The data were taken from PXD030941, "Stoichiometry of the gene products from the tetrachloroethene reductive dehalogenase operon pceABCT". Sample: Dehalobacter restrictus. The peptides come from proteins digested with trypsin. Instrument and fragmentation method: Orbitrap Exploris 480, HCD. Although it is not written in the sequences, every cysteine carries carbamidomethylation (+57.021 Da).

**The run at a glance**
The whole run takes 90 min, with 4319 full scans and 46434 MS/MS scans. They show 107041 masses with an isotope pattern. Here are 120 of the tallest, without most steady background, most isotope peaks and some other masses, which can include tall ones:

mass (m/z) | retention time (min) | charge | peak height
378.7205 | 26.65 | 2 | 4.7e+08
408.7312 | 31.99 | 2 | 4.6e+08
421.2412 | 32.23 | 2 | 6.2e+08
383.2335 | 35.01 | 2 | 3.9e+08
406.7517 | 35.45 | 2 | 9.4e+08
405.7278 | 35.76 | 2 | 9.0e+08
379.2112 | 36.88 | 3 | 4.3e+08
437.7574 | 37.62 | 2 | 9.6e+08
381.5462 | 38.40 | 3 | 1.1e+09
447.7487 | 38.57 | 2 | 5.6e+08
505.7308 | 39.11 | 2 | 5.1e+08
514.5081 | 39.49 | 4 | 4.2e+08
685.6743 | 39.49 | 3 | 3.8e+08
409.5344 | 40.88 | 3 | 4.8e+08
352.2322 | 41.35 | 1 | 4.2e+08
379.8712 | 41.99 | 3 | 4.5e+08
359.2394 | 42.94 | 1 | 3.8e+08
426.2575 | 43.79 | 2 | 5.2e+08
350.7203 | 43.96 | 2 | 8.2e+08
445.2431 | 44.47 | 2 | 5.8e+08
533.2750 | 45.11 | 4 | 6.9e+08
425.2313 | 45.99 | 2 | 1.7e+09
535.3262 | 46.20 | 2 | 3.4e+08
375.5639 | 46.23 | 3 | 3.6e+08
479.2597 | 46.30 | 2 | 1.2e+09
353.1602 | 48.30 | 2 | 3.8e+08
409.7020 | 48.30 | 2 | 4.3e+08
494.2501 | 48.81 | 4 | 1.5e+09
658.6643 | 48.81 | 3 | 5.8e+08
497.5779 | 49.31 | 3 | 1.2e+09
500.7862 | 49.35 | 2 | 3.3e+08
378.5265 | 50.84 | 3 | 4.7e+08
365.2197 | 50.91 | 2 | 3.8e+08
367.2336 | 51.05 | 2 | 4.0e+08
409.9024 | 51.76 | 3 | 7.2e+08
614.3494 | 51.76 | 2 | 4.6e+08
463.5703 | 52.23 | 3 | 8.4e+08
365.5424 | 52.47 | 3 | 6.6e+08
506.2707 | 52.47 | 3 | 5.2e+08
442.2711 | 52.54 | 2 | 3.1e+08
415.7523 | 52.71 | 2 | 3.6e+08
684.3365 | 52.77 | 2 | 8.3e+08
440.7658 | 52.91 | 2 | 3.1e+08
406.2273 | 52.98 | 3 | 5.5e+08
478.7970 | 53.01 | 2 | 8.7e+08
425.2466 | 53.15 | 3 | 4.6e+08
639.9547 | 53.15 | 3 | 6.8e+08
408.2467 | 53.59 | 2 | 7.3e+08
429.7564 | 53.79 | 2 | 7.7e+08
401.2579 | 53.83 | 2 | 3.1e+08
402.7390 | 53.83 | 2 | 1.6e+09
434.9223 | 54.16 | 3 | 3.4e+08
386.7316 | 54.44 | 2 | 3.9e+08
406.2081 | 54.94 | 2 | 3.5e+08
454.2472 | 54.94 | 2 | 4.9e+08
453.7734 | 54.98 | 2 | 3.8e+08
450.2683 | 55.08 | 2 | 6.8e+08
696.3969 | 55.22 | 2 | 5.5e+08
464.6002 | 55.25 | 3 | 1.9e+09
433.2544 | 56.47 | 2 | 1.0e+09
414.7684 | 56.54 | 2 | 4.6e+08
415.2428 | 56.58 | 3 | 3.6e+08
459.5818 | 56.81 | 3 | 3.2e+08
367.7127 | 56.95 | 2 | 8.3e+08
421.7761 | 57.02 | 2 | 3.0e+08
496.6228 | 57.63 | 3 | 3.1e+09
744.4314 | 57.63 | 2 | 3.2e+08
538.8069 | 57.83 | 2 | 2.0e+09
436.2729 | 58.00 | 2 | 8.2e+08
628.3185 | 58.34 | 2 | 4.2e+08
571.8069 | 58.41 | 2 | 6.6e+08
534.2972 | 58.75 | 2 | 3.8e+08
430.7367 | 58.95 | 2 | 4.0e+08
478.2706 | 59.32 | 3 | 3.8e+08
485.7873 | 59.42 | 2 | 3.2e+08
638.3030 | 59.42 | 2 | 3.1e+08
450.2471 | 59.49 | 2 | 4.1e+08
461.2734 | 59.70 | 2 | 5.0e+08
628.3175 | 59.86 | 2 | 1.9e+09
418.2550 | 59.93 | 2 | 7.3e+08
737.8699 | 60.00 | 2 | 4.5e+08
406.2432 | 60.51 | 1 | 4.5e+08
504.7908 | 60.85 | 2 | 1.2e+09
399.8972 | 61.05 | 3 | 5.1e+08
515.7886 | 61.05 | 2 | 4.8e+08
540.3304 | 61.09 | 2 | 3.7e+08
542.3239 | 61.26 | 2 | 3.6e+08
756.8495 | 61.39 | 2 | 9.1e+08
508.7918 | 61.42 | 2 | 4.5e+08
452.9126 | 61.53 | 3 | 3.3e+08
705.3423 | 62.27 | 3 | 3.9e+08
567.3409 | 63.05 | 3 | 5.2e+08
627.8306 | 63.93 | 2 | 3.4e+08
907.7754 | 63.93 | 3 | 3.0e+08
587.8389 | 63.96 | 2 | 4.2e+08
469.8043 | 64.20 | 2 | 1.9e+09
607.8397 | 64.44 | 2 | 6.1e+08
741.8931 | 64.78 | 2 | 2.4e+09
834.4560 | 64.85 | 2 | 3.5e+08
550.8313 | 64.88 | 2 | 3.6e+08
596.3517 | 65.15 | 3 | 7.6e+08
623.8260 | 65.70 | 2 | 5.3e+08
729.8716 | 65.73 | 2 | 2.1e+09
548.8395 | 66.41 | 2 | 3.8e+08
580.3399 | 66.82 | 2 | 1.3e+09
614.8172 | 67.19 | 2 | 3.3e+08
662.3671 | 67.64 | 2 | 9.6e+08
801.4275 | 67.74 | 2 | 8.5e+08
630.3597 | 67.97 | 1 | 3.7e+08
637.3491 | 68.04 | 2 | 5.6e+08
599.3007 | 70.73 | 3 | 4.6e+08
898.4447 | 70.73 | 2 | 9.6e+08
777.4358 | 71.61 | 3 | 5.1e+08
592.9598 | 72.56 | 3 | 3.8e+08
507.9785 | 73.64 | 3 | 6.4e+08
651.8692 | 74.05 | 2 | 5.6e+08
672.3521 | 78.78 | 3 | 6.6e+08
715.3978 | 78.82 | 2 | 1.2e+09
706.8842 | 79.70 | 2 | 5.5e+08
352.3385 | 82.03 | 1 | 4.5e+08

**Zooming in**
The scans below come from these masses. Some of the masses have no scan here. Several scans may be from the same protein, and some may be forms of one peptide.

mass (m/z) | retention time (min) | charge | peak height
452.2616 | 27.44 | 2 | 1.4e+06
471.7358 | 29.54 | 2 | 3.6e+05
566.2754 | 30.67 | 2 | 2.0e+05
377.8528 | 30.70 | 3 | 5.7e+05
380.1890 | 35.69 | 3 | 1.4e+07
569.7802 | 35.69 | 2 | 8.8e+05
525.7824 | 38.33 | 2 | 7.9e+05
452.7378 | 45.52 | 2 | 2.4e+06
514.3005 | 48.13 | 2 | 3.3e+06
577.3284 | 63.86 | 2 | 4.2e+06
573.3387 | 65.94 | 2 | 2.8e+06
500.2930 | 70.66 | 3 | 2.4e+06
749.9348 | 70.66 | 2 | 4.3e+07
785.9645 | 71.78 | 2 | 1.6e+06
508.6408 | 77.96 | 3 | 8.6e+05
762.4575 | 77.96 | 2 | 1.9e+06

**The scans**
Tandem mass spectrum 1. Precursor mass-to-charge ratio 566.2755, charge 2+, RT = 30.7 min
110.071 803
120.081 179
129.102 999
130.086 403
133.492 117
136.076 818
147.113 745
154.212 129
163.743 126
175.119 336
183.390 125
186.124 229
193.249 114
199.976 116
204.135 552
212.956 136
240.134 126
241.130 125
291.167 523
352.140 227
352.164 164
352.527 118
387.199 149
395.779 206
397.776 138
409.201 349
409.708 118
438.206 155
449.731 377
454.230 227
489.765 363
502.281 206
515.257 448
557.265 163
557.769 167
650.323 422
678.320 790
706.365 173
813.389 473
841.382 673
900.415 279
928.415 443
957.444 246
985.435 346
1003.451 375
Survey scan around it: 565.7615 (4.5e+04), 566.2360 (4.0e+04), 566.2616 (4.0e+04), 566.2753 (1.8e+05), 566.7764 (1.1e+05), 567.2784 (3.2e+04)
Possible identities:
* TREQYYSGK [firm, 99%]
Ions assigned:
y1	147.11
y2	204.14
y3	291.17
y4	454.23
b3	387.20
b4	515.26
b5	678.32
b6	841.38
b7	928.42
b8	985.44
y1-18	129.10
y1-17	130.09
y2-18	186.12
b2-17	241.13
a5	650.32
a6	813.39
a7	900.42
a8	957.44
precursor-18^2+	557.27
Y immonium	136.08
precursor-18^2+ iso1	557.77

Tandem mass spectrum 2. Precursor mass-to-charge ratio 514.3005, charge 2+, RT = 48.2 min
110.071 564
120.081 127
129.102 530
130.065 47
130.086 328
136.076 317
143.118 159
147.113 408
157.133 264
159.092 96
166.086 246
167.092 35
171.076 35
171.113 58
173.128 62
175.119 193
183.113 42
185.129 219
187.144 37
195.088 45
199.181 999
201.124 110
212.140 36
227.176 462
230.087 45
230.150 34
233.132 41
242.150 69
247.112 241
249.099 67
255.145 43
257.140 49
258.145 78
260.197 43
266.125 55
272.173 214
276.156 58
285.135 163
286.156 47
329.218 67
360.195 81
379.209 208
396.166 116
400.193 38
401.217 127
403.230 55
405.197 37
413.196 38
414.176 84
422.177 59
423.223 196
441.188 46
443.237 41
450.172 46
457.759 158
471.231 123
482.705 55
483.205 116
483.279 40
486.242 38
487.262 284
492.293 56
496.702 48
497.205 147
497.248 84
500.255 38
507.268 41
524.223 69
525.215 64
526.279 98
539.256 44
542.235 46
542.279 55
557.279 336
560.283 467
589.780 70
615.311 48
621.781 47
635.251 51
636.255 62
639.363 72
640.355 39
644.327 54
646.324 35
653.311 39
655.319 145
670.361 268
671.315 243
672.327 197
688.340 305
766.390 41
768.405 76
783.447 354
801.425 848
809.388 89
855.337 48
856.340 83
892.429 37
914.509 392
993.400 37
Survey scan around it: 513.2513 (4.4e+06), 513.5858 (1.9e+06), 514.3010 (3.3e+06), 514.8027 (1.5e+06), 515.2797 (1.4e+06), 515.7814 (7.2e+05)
Possible identities:
* ILIQHFEK [firm, 99%]
Ions assigned:
y1	147.11
y2	276.16
y3	423.22
y4	560.28
y5	688.34
y6	801.43
y6^2+	401.22
y7	914.51
y7^2+	457.76
b2	227.18
y1-18	129.10
y1-17	130.09
y2-18	258.15
y5-17	671.32
a2	199.18
internal IQ	242.15
internal HF-28	257.14
internal QH	266.13
internal HF	285.14
internal IQH	379.21
internal HFE-18	396.17
internal QHF	413.20
internal HFE	414.18
internal LIQH	492.29
internal IQHF	526.28
internal QHFE	542.24
H immonium	110.07
F immonium	120.08
Probable second peptide in the scan: VM(ox)ILGGGPNR, charge 2, m/z 515.28; its peaks: y1 175.12, b2 247.11, b3 360.20, y4 443.24, y5 500.26, y6 557.28, y7 670.36, y8 783.45

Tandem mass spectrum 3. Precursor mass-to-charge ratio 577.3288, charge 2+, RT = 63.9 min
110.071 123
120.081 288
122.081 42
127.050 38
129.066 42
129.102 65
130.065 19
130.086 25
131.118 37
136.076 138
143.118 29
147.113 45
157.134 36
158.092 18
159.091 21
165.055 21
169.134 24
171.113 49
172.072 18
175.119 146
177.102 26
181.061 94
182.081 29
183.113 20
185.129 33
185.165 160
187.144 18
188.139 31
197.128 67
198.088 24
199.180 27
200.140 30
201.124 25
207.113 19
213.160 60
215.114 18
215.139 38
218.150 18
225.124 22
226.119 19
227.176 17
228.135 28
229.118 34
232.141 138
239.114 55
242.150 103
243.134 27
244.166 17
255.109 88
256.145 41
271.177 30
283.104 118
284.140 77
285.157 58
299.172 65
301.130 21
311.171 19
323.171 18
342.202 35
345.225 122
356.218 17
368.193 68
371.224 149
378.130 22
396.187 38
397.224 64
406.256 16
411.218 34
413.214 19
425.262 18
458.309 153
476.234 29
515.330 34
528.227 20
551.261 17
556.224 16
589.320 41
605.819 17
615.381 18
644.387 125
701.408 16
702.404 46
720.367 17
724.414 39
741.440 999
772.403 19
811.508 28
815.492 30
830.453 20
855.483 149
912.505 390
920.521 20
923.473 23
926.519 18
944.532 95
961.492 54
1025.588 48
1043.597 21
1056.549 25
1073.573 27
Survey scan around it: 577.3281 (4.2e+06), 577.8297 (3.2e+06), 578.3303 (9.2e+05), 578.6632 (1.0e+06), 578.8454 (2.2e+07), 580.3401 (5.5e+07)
Possible identities:
* GALGNPWLIGR [firm, 99%]
Ions assigned:
y1	175.12
y2	232.14
y3	345.23
y4	458.31
y5	644.39
y6	741.44
y6^2+	371.22
y7	855.48
y8	912.51
y9	1025.59
b2	129.07
b3	242.15
b4	299.17
b5	413.21
y1-17	158.09
y2-17	215.11
y6-17	724.41
b5-17	396.19
a4	271.18
internal LG-28	143.12
internal AL-28	157.13
internal LG	171.11
internal GN	172.07
internal AL	185.13
internal LI-28	199.18
internal LI	227.18
internal PW-28	256.15
internal PW	284.14
internal LGN	285.16
internal PWL	397.22
W immonium	159.09

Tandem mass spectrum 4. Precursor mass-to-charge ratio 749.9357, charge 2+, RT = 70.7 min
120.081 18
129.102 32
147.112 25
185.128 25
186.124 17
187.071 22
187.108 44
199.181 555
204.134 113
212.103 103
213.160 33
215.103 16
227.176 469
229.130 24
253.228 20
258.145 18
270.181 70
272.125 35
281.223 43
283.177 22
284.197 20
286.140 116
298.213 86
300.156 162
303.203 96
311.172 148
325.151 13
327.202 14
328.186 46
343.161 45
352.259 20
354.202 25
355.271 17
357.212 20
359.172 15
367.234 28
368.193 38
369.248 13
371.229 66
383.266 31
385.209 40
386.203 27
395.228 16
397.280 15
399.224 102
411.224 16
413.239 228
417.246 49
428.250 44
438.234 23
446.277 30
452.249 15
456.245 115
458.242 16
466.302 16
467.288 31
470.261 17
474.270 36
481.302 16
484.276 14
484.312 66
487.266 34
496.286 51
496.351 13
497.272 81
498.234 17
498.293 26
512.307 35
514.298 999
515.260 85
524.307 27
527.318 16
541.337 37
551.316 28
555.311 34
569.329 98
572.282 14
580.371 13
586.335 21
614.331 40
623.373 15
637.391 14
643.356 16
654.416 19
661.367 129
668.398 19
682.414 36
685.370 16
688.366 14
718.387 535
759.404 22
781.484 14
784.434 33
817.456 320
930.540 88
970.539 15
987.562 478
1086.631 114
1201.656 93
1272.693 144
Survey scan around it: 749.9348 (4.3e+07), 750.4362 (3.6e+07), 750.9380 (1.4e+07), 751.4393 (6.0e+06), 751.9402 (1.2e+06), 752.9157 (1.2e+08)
Possible identities:
* LLADVGLVGFPNVGK [firm, 99%]
Ions assigned:
y1	147.11
y2	204.13
y3	303.20
y4	417.25
y5	514.30
y6	661.37
y7	718.39
y8	817.46
y9	930.54
y10	987.56
y11	1086.63
y12	1201.66
y13	1272.69
b2	227.18
b3	298.21
b4	413.24
b5	512.31
b6	569.33
b7	682.41
b8	781.48
y1-18	129.10
y2-18	186.12
y2-17	187.11
y5-17	497.27
y10-17	970.54
b4-18	395.23
b6-18	551.32
a2	199.18
a5	484.31
a6	541.34
a7	654.42
internal LA	185.13
internal AD	187.07
internal PN	212.10
internal LV	213.16
internal DV	215.10
internal VGL	270.18
internal DVG	272.13
internal ADV	286.14
internal LAD	300.16
internal PNV	311.17
internal GLVG	327.20
internal ADVG	343.16
internal FPN	359.17
internal PNVG	368.19
internal VGLV	369.25
internal DVGL	385.21
internal LADV	399.22
internal FPNV	458.24
F immonium	120.08

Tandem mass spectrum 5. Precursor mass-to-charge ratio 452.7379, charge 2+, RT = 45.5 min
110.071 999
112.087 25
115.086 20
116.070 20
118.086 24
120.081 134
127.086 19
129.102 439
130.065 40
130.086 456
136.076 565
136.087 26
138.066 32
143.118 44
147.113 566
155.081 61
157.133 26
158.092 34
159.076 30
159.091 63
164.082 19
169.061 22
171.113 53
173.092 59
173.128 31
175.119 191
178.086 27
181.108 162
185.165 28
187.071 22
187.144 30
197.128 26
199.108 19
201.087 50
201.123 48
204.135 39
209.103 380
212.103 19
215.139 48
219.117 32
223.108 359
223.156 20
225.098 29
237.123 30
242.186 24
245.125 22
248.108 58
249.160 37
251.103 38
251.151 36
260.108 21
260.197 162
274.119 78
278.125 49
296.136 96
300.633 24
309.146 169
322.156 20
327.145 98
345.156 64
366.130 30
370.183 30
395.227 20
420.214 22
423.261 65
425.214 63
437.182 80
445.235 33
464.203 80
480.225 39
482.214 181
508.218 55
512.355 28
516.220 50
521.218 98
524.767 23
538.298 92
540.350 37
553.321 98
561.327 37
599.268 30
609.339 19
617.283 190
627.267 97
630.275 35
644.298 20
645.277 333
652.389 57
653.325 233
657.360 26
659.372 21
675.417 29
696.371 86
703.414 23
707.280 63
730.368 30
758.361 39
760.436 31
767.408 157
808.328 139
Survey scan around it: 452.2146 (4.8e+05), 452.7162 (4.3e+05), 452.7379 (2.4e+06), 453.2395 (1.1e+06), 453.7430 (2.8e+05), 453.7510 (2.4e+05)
Possible identities:
* HASWYIK [firm, 99%]
Ions assigned:
y1	147.11
y2	260.20
y3	423.26
y4	609.34
y5	696.37
y6	767.41
b2	209.10
b3	296.14
b4	482.21
b5	645.28
b6	758.36
y1-18	129.10
y1-17	130.09
y2-18	242.19
b3-18	278.13
b4-18	464.20
b5-18	627.27
a2	181.11
a5	617.28
a6	730.37
internal AS	159.08
internal SW	274.12
internal ASW-18	327.15
internal ASW	345.16
internal SWY	437.18
internal ASWY	508.22
H immonium	110.07
Y immonium	136.08
W immonium	159.09

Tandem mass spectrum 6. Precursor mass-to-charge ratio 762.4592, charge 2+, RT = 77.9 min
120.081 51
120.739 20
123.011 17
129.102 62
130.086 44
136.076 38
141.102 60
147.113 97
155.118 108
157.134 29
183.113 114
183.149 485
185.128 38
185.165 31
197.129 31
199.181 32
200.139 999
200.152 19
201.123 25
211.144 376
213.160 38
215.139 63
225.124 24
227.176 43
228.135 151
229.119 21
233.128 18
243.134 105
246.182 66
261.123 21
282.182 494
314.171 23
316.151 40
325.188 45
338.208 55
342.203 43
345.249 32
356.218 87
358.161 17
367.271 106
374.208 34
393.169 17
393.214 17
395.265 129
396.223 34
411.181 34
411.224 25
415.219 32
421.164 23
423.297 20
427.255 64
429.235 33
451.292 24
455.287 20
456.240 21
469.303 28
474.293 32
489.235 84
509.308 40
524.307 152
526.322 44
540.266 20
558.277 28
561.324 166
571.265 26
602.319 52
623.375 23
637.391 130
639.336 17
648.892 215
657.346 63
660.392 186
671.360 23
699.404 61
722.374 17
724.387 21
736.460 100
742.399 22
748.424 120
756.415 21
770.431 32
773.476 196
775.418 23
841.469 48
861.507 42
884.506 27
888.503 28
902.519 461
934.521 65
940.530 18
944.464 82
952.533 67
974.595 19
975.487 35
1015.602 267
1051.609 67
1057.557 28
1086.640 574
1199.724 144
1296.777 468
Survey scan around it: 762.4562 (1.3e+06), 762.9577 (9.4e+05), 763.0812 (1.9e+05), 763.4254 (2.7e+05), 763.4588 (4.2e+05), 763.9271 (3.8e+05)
Possible identities:
* NIPLAIEIVSEVVK [firm, 99%]
Ions assigned:
y1	147.11
y2	246.18
y3	345.25
y4	474.29
y5	561.32
y6	660.39
y7	773.48
y8	902.52
y9	1015.60
y10	1086.64
y11	1199.72
y12	1296.78
y12^2+	648.89
b2	228.14
b3	325.19
b5	509.31
y1-18	129.10
y1-17	130.09
y8-18	884.51
a2	200.14
internal LA-28	157.13
internal IP-28	183.15
internal LA	185.13
internal IV-28	185.17
internal EV-28	201.12
internal IP	211.14
internal IV	213.16
internal IE-28	215.14
internal IE-18	225.12
internal EV	229.12
internal IE	243.13
internal PLA	282.18
internal AIE	314.17
internal VSE	316.15
internal IEI-18	338.21
internal EIV	342.20
internal IEI	356.22
internal IPLA	395.27
internal VSEV	415.22
internal LAIE	427.26
internal EIVS	429.24
internal IEIV	455.29
internal PLAIE	524.31
internal PLAIEI	637.39

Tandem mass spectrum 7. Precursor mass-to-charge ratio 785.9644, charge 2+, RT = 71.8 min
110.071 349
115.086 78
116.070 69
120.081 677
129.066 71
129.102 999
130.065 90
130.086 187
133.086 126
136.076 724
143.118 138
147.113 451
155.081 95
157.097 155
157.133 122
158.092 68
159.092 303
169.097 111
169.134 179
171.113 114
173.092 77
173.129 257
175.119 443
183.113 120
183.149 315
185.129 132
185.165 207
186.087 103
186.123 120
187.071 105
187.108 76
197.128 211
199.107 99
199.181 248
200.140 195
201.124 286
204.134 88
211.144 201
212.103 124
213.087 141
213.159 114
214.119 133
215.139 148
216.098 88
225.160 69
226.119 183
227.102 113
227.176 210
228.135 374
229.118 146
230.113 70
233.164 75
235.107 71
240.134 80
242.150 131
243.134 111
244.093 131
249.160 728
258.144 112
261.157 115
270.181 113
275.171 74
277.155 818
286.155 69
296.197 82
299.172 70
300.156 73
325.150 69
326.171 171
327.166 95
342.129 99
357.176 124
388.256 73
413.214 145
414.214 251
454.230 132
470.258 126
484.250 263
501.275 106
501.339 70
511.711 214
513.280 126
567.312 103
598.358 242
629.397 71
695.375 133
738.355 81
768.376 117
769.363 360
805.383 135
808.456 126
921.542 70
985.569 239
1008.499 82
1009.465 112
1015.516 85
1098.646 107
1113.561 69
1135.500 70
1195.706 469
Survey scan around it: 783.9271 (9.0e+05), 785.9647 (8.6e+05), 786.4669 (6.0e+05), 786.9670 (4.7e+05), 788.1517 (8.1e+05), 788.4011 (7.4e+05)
Possible identities:
* LYVPLDQLQLLQK [firm, 99%]
Ions assigned:
y1	147.11
y2	275.17
y3	388.26
y4	501.34
y5	629.40
y8	985.57
y9	1098.65
y10	1195.71
y10^2+	598.36
b2	277.16
y1-18	129.10
y1-17	130.09
y2-17	258.14
a2	249.16
internal PLD	326.17
internal LDQ	357.18
internal PLDQ	454.23
internal LDQL	470.26
internal PLDQL	567.31
internal PLDQLQ	695.38
Y immonium	136.08

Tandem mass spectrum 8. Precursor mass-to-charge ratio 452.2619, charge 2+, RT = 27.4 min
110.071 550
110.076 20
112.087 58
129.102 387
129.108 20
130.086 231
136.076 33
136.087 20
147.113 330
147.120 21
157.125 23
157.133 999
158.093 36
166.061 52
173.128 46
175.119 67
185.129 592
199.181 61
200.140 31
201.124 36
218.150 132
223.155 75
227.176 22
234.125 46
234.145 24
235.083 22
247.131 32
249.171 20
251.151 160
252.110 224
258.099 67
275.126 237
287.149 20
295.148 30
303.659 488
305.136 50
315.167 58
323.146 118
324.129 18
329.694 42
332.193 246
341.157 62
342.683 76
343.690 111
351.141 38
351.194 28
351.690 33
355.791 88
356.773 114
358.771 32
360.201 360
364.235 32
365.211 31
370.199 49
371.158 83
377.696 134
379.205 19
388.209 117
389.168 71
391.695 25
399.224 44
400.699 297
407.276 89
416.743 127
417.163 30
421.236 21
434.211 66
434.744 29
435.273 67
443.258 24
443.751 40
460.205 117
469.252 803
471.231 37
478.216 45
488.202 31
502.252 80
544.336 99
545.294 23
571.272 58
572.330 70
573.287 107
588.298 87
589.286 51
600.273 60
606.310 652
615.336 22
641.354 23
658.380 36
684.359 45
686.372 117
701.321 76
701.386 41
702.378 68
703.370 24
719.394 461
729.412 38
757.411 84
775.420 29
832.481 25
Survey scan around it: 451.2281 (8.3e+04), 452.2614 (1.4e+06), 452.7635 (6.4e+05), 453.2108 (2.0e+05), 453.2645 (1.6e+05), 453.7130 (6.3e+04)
Possible identities:
* ALLHHNAK [firm, 99%]
Ions assigned:
y1	147.11
y2	218.15
y3	332.19
y4	469.25
y5	606.31
y5^2+	303.66
y6	719.39
y6^2+	360.20
y7	832.48
y7^2+	416.74
b2	185.13
b4	435.27
b5	572.33
b6	686.37
b6^2+	343.69
b7	757.41
b7^2+	379.21
y1-18	129.10
y1-17	130.09
y2-18	200.14
y2-17	201.12
y3-17	315.17
y5-17	589.29
y5-17^2+	295.15
y6-17^2+	351.69
a2	157.13
a4	407.28
a5	544.34
a6	658.38
a7	729.41
precursor-18^2+	443.26
precursor-17^2+	443.75
internal LL-28	199.18
internal LH-28	223.16
internal LL	227.18
internal HH-28	247.13
internal LH	251.15
internal HN	252.11
internal HH	275.13
internal HNA	323.15
internal LLH	364.24
internal LHH	388.21
internal HHN	389.17
internal HHNA	460.21
internal LHHN	502.25
H immonium	110.07

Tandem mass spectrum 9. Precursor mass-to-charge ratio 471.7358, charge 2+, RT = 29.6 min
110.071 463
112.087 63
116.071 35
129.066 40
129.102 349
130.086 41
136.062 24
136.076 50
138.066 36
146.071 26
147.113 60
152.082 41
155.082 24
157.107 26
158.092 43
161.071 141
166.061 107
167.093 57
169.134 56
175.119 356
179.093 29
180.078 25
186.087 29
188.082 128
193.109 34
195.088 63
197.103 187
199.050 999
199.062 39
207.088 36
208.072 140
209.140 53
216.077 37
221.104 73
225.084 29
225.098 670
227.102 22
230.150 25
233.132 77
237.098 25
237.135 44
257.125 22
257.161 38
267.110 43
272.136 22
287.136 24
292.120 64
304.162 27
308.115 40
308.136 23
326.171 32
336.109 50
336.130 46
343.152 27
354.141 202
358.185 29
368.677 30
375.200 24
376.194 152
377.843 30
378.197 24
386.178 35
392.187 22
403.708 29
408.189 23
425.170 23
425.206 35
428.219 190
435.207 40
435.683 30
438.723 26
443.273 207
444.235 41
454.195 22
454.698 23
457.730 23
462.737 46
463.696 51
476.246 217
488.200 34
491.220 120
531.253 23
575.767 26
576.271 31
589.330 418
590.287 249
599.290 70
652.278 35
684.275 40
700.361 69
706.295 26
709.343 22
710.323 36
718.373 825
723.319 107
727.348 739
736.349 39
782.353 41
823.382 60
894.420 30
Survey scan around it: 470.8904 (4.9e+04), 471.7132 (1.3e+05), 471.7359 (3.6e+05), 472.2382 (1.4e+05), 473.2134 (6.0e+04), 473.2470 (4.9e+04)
Possible identities:
* SHEITAER [firm, 99%]
Ions assigned:
y1	175.12
y2	304.16
y3	375.20
y4	476.25
y5	589.33
y6	718.37
y7^2+	428.22
b2	225.10
b3	354.14
y1-18	157.11
y1-17	158.09
y2-17	287.14
y6-18	700.36
b2-18	207.09
b3-18	336.13
a2	197.10
H immonium	110.07
R-17 immonium	112.09
Probable second peptide in the scan: M(ox)IAGGAASHSEHAR, charge 3, m/z 470.89; its peaks: y5 599.29, y6 736.35, y7 823.38, y8 894.42

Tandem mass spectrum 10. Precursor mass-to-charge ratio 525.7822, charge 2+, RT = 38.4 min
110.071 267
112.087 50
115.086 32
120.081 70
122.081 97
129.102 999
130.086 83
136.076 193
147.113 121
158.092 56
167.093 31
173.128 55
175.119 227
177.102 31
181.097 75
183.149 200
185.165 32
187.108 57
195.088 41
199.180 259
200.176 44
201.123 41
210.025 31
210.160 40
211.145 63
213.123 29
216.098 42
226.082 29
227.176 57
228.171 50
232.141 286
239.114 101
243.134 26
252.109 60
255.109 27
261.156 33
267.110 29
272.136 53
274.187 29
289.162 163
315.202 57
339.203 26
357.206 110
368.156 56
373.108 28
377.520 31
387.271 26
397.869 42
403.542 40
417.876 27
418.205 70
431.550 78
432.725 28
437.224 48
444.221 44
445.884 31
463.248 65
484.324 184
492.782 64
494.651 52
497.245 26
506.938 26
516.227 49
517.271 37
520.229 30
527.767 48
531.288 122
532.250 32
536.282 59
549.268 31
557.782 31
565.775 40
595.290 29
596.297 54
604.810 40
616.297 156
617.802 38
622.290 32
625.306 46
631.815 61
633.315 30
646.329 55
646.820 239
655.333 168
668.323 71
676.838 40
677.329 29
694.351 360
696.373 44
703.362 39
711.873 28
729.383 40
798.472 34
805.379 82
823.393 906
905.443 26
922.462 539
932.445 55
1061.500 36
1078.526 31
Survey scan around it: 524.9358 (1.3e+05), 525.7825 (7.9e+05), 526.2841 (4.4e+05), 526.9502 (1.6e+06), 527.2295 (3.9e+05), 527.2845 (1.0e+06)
Possible identities:
* KVEYLENR [firm, 99%]
Ions assigned:
y1	175.12
y2	289.16
y3	418.21
y4	531.29
y5	694.35
y6	823.39
y7	922.46
b2	228.17
y1-17	158.09
y2-17	272.14
y5-17	677.33
y6-18	805.38
y7-17	905.44
b2-18	210.16
b2-17	211.15
b3-18	339.20
a2	200.18
precursor-17^2+	517.27
R-17 immonium	112.09
Y immonium	136.08

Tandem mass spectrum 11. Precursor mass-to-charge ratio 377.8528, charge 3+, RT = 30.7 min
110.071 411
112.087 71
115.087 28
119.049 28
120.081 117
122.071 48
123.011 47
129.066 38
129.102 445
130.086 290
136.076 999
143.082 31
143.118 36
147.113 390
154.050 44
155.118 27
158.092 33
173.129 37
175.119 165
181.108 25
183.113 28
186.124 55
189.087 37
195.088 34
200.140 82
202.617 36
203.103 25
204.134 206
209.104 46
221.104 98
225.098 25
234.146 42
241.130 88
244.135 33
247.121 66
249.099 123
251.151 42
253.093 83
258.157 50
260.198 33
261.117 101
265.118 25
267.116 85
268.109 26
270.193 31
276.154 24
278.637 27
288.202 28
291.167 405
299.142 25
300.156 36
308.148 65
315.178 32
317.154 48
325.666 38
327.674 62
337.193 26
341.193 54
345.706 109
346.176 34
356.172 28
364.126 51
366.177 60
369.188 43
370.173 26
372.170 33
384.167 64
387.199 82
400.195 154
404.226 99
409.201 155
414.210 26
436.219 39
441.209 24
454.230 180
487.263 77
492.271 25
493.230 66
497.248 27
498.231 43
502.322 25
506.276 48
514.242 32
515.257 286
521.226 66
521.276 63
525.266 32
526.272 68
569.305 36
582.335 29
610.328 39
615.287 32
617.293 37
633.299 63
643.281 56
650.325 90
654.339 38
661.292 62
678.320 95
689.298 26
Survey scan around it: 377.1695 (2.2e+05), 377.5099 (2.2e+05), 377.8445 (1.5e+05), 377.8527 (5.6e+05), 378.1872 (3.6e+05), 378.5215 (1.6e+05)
Same neutral mass as scan 1, at another charge and at about the same time. The peaks in common include scan 1's b3, b4, b5, y1, y2, y3 and y4.
Possible identities:
* TREQYYSGK [firm, 99%]
Ions assigned:
y1	147.11
y2	204.13
y3	291.17
y4	454.23
y5	617.29
b2	258.16
b3	387.20
b4	515.26
b5	678.32
y1-18	129.10
y1-17	130.09
y2-18	186.12
y4-18	436.22
b2-17	241.13
b3-18	369.19
b3-17	370.17
b4-18	497.25
b4-17	498.23
b5-17	661.29
a4	487.26
a5	650.33
internal REQ	414.21
R-17 immonium	112.09
Y immonium	136.08

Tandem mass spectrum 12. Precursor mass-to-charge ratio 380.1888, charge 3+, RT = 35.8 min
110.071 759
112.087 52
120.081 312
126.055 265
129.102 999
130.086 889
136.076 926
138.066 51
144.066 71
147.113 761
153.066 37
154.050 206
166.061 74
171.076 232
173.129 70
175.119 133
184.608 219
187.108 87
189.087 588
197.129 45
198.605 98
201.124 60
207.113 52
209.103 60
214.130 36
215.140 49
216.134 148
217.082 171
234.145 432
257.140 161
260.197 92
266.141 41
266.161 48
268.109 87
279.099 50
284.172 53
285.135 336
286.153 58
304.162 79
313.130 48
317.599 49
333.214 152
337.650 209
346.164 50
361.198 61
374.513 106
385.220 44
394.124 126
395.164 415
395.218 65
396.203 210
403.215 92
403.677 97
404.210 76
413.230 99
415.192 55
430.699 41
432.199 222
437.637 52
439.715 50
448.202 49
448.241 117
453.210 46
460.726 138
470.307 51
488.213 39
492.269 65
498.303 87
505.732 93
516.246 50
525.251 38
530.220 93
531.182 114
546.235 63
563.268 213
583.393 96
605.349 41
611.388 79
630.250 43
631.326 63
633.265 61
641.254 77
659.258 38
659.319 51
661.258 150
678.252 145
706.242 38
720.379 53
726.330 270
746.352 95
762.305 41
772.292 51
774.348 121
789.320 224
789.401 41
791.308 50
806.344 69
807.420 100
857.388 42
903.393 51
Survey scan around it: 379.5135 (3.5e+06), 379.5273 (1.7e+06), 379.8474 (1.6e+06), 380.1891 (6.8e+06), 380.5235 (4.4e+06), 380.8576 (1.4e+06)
Possible identities:
* KFHYDDVSK [firm, 99%]
Ions assigned:
y1	147.11
y2	234.15
y3	333.21
y4	448.24
y5	563.27
y6	726.33
y7^2+	432.20
y8^2+	505.73
b3	413.23
b5^2+	346.16
b6	806.34
b6^2+	403.68
b7^2+	453.21
y1-18	129.10
y1-17	130.09
y2-18	216.13
b3-18	395.22
b3-17	396.20
b3-17^2+	198.61
b5-17^2+	337.65
b6-17	789.32
b6-17^2+	395.16
b8-17^2+	488.21
precursor-17^3+	374.51
internal VS	187.11
internal FH-28	257.14
internal YD	279.10
internal FH	285.14
internal YDD	394.12
internal HYDD	531.18
H immonium	110.07
F immonium	120.08
Y immonium	136.08

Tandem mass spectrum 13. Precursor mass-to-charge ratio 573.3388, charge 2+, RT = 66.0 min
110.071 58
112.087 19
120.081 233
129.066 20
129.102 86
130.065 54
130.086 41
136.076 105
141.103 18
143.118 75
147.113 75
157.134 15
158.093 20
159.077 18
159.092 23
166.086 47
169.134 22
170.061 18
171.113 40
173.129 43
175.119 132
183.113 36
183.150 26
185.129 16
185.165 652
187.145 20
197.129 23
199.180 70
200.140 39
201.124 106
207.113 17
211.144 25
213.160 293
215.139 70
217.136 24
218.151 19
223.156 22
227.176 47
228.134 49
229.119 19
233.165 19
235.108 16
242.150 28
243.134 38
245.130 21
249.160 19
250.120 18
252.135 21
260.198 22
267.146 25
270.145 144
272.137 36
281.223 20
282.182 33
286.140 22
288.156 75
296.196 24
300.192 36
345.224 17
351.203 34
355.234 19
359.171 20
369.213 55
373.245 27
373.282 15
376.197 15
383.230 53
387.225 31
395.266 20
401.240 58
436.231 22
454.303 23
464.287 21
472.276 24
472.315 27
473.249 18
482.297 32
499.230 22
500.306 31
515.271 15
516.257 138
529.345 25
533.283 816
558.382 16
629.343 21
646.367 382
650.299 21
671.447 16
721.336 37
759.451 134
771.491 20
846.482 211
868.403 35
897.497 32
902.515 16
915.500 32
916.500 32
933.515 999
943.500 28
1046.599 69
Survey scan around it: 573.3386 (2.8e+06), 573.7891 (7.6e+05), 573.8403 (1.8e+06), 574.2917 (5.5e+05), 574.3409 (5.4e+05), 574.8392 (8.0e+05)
Possible identities:
* VLSSLLPFNR [firm, 99%]
Ions assigned:
y1	175.12
y3	436.23
y4	533.28
y5	646.37
y6	759.45
y7	846.48
y8	933.52
y9	1046.60
b2	213.16
b3	300.19
b4	387.23
b5	500.31
y1-17	158.09
y2-17	272.14
y4-18	515.27
y4-17	516.26
y5-17	629.34
y8-18	915.50
b3-18	282.18
b4-18	369.21
b5-18	482.30
a2	185.17
a5	472.32
internal LS-28	173.13
internal LS-18	183.11
internal LP-28	183.15
internal LL-28	199.18
internal LS	201.12
internal LP	211.14
internal LL	227.18
internal PF	245.13
internal LSS-18	270.15
internal LSS	288.16
internal PFN	359.17
internal LSSL	401.24
R-17 immonium	112.09
F immonium	120.08
y8-18 iso1	916.50

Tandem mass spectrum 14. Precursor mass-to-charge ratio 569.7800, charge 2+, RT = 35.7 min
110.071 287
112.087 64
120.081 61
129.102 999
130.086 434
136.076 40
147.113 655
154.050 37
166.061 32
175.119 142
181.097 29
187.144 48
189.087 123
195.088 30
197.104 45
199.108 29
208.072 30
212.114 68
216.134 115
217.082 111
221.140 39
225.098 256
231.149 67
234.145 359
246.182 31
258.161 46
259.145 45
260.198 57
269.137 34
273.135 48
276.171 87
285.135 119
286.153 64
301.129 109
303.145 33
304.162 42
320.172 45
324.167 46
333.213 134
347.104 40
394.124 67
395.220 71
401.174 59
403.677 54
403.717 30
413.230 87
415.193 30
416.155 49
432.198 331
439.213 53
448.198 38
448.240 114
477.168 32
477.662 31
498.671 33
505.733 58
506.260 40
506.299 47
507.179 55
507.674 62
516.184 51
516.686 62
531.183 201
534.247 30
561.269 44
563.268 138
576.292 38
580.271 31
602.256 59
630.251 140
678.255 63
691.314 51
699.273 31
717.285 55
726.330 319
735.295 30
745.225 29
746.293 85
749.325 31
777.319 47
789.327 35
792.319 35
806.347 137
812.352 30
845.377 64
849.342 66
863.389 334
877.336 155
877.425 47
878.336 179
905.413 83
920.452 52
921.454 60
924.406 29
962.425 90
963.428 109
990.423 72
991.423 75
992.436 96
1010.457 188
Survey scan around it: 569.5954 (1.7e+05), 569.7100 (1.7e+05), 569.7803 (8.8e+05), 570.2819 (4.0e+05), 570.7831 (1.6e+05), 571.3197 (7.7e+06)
The same neutral mass as scan 12, in a different charge state and at about the same time. Recurring here: scan 12's y1, y2, y3, y4, y5, y6, y7^2+ and y8^2+.
Possible identities:
* KFHYDDVSK [firm, 99%]
Ions assigned:
y1	147.11
y2	234.15
y3	333.21
y4	448.24
y5	563.27
y6	726.33
y7	863.39
y7^2+	432.20
y8	1010.46
y8^2+	505.73
b2	276.17
b3	413.23
b4	576.29
b5	691.31
b6	806.35
b6^2+	403.68
b7	905.41
y1-18	129.10
y1-17	130.09
y2-18	216.13
y5-18^2+	273.14
y7-18	845.38
b2-18	258.16
b2-17	259.15
b3-18	395.22
b6-17	789.33
a7	877.43
precursor-17^2+	561.27
internal FH	285.14
internal HY	301.13
internal YDD	394.12
internal HYD	416.16
internal FHY	448.20
internal HYDD	531.18
H immonium	110.07
F immonium	120.08
Y immonium	136.08

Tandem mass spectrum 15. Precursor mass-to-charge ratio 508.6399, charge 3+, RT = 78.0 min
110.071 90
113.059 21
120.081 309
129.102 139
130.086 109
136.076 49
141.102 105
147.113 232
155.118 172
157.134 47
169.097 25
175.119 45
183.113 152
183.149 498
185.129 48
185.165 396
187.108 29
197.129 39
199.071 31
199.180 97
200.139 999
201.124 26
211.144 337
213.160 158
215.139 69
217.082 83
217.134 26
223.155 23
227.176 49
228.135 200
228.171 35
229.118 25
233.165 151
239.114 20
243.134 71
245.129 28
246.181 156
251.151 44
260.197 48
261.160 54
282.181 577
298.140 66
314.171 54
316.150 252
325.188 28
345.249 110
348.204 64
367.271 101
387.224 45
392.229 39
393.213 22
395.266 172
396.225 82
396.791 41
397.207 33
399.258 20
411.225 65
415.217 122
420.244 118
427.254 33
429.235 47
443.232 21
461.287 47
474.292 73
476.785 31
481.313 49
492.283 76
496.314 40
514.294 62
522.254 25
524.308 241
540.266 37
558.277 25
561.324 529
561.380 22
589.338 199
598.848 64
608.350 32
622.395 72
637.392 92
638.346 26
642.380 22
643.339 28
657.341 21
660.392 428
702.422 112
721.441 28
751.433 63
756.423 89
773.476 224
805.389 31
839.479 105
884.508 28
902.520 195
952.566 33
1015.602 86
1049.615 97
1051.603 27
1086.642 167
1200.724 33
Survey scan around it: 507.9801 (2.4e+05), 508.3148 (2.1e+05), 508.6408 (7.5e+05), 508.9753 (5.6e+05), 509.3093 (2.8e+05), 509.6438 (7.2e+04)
The same neutral mass as scan 6, in a different charge state and at about the same time. The peaks in common include that scan's y3, y4, y5, y6, y7, y8, y9 and y10.
Possible identities:
* NIPLAIEIVSEVVK [firm, 99%]
Ions assigned:
y1	147.11
y2	246.18
y3	345.25
y4	474.29
y5	561.32
y6	660.39
y7	773.48
y8	902.52
y9	1015.60
y10	1086.64
b2	228.14
b3	325.19
b6	622.40
b7	751.43
y1-18	129.10
y1-17	130.09
y2-18	228.17
y6-18	642.38
y8-18	884.51
b5-17	492.28
a2	200.14
internal PLA	282.18
internal VSE-18	298.14
internal AIE	314.17
internal VSE	316.15
internal IPLA	395.27
internal VSEV	415.22
internal LAIE	427.25
internal EIVS	429.24
internal PLAIE	524.31
internal PLAIEI	637.39

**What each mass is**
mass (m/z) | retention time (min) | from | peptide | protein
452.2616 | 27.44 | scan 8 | ALLHHNAK | dusB
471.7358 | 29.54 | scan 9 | SHEITAER | mfd
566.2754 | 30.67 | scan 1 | TREQYYSGK | dusB
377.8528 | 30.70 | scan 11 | TREQYYSGK | dusB
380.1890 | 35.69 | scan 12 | KFHYDDVSK | -
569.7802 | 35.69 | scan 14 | KFHYDDVSK | -
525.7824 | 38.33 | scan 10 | KVEYLENR | mfd
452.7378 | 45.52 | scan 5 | HASWYIK | dusB
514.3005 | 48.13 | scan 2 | ILIQHFEK | dusB
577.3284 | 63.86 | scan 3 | GALGNPWLIGR | dusB
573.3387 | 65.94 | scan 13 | VLSSLLPFNR | mfd
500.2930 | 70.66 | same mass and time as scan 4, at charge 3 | LLADVGLVGFPNVGK | -
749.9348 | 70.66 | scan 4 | LLADVGLVGFPNVGK | -
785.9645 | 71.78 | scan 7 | LYVPLDQLQLLQK | mfd
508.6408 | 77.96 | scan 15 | NIPLAIEIVSEVVK | dusB
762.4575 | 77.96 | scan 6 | NIPLAIEIVSEVVK | dusB

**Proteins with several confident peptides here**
- Scans 1, 2, 3, 5, 6, 8, 11 and 15: 6 peptides of tRNA-dihydrouridine synthase (dusB, A0A857DF11). These scans cover residues 47-54, 118-131, 173-181, 227-237, 259-266 and 283-289 of its 325 residues.
- Scans 7, 9, 10 and 13: 4 peptides of Transcription-repair-coupling factor (mfd, A0A857DFR2). These scans cover residues 95-102, 105-114, 272-279 and 548-560 of its 1189 residues.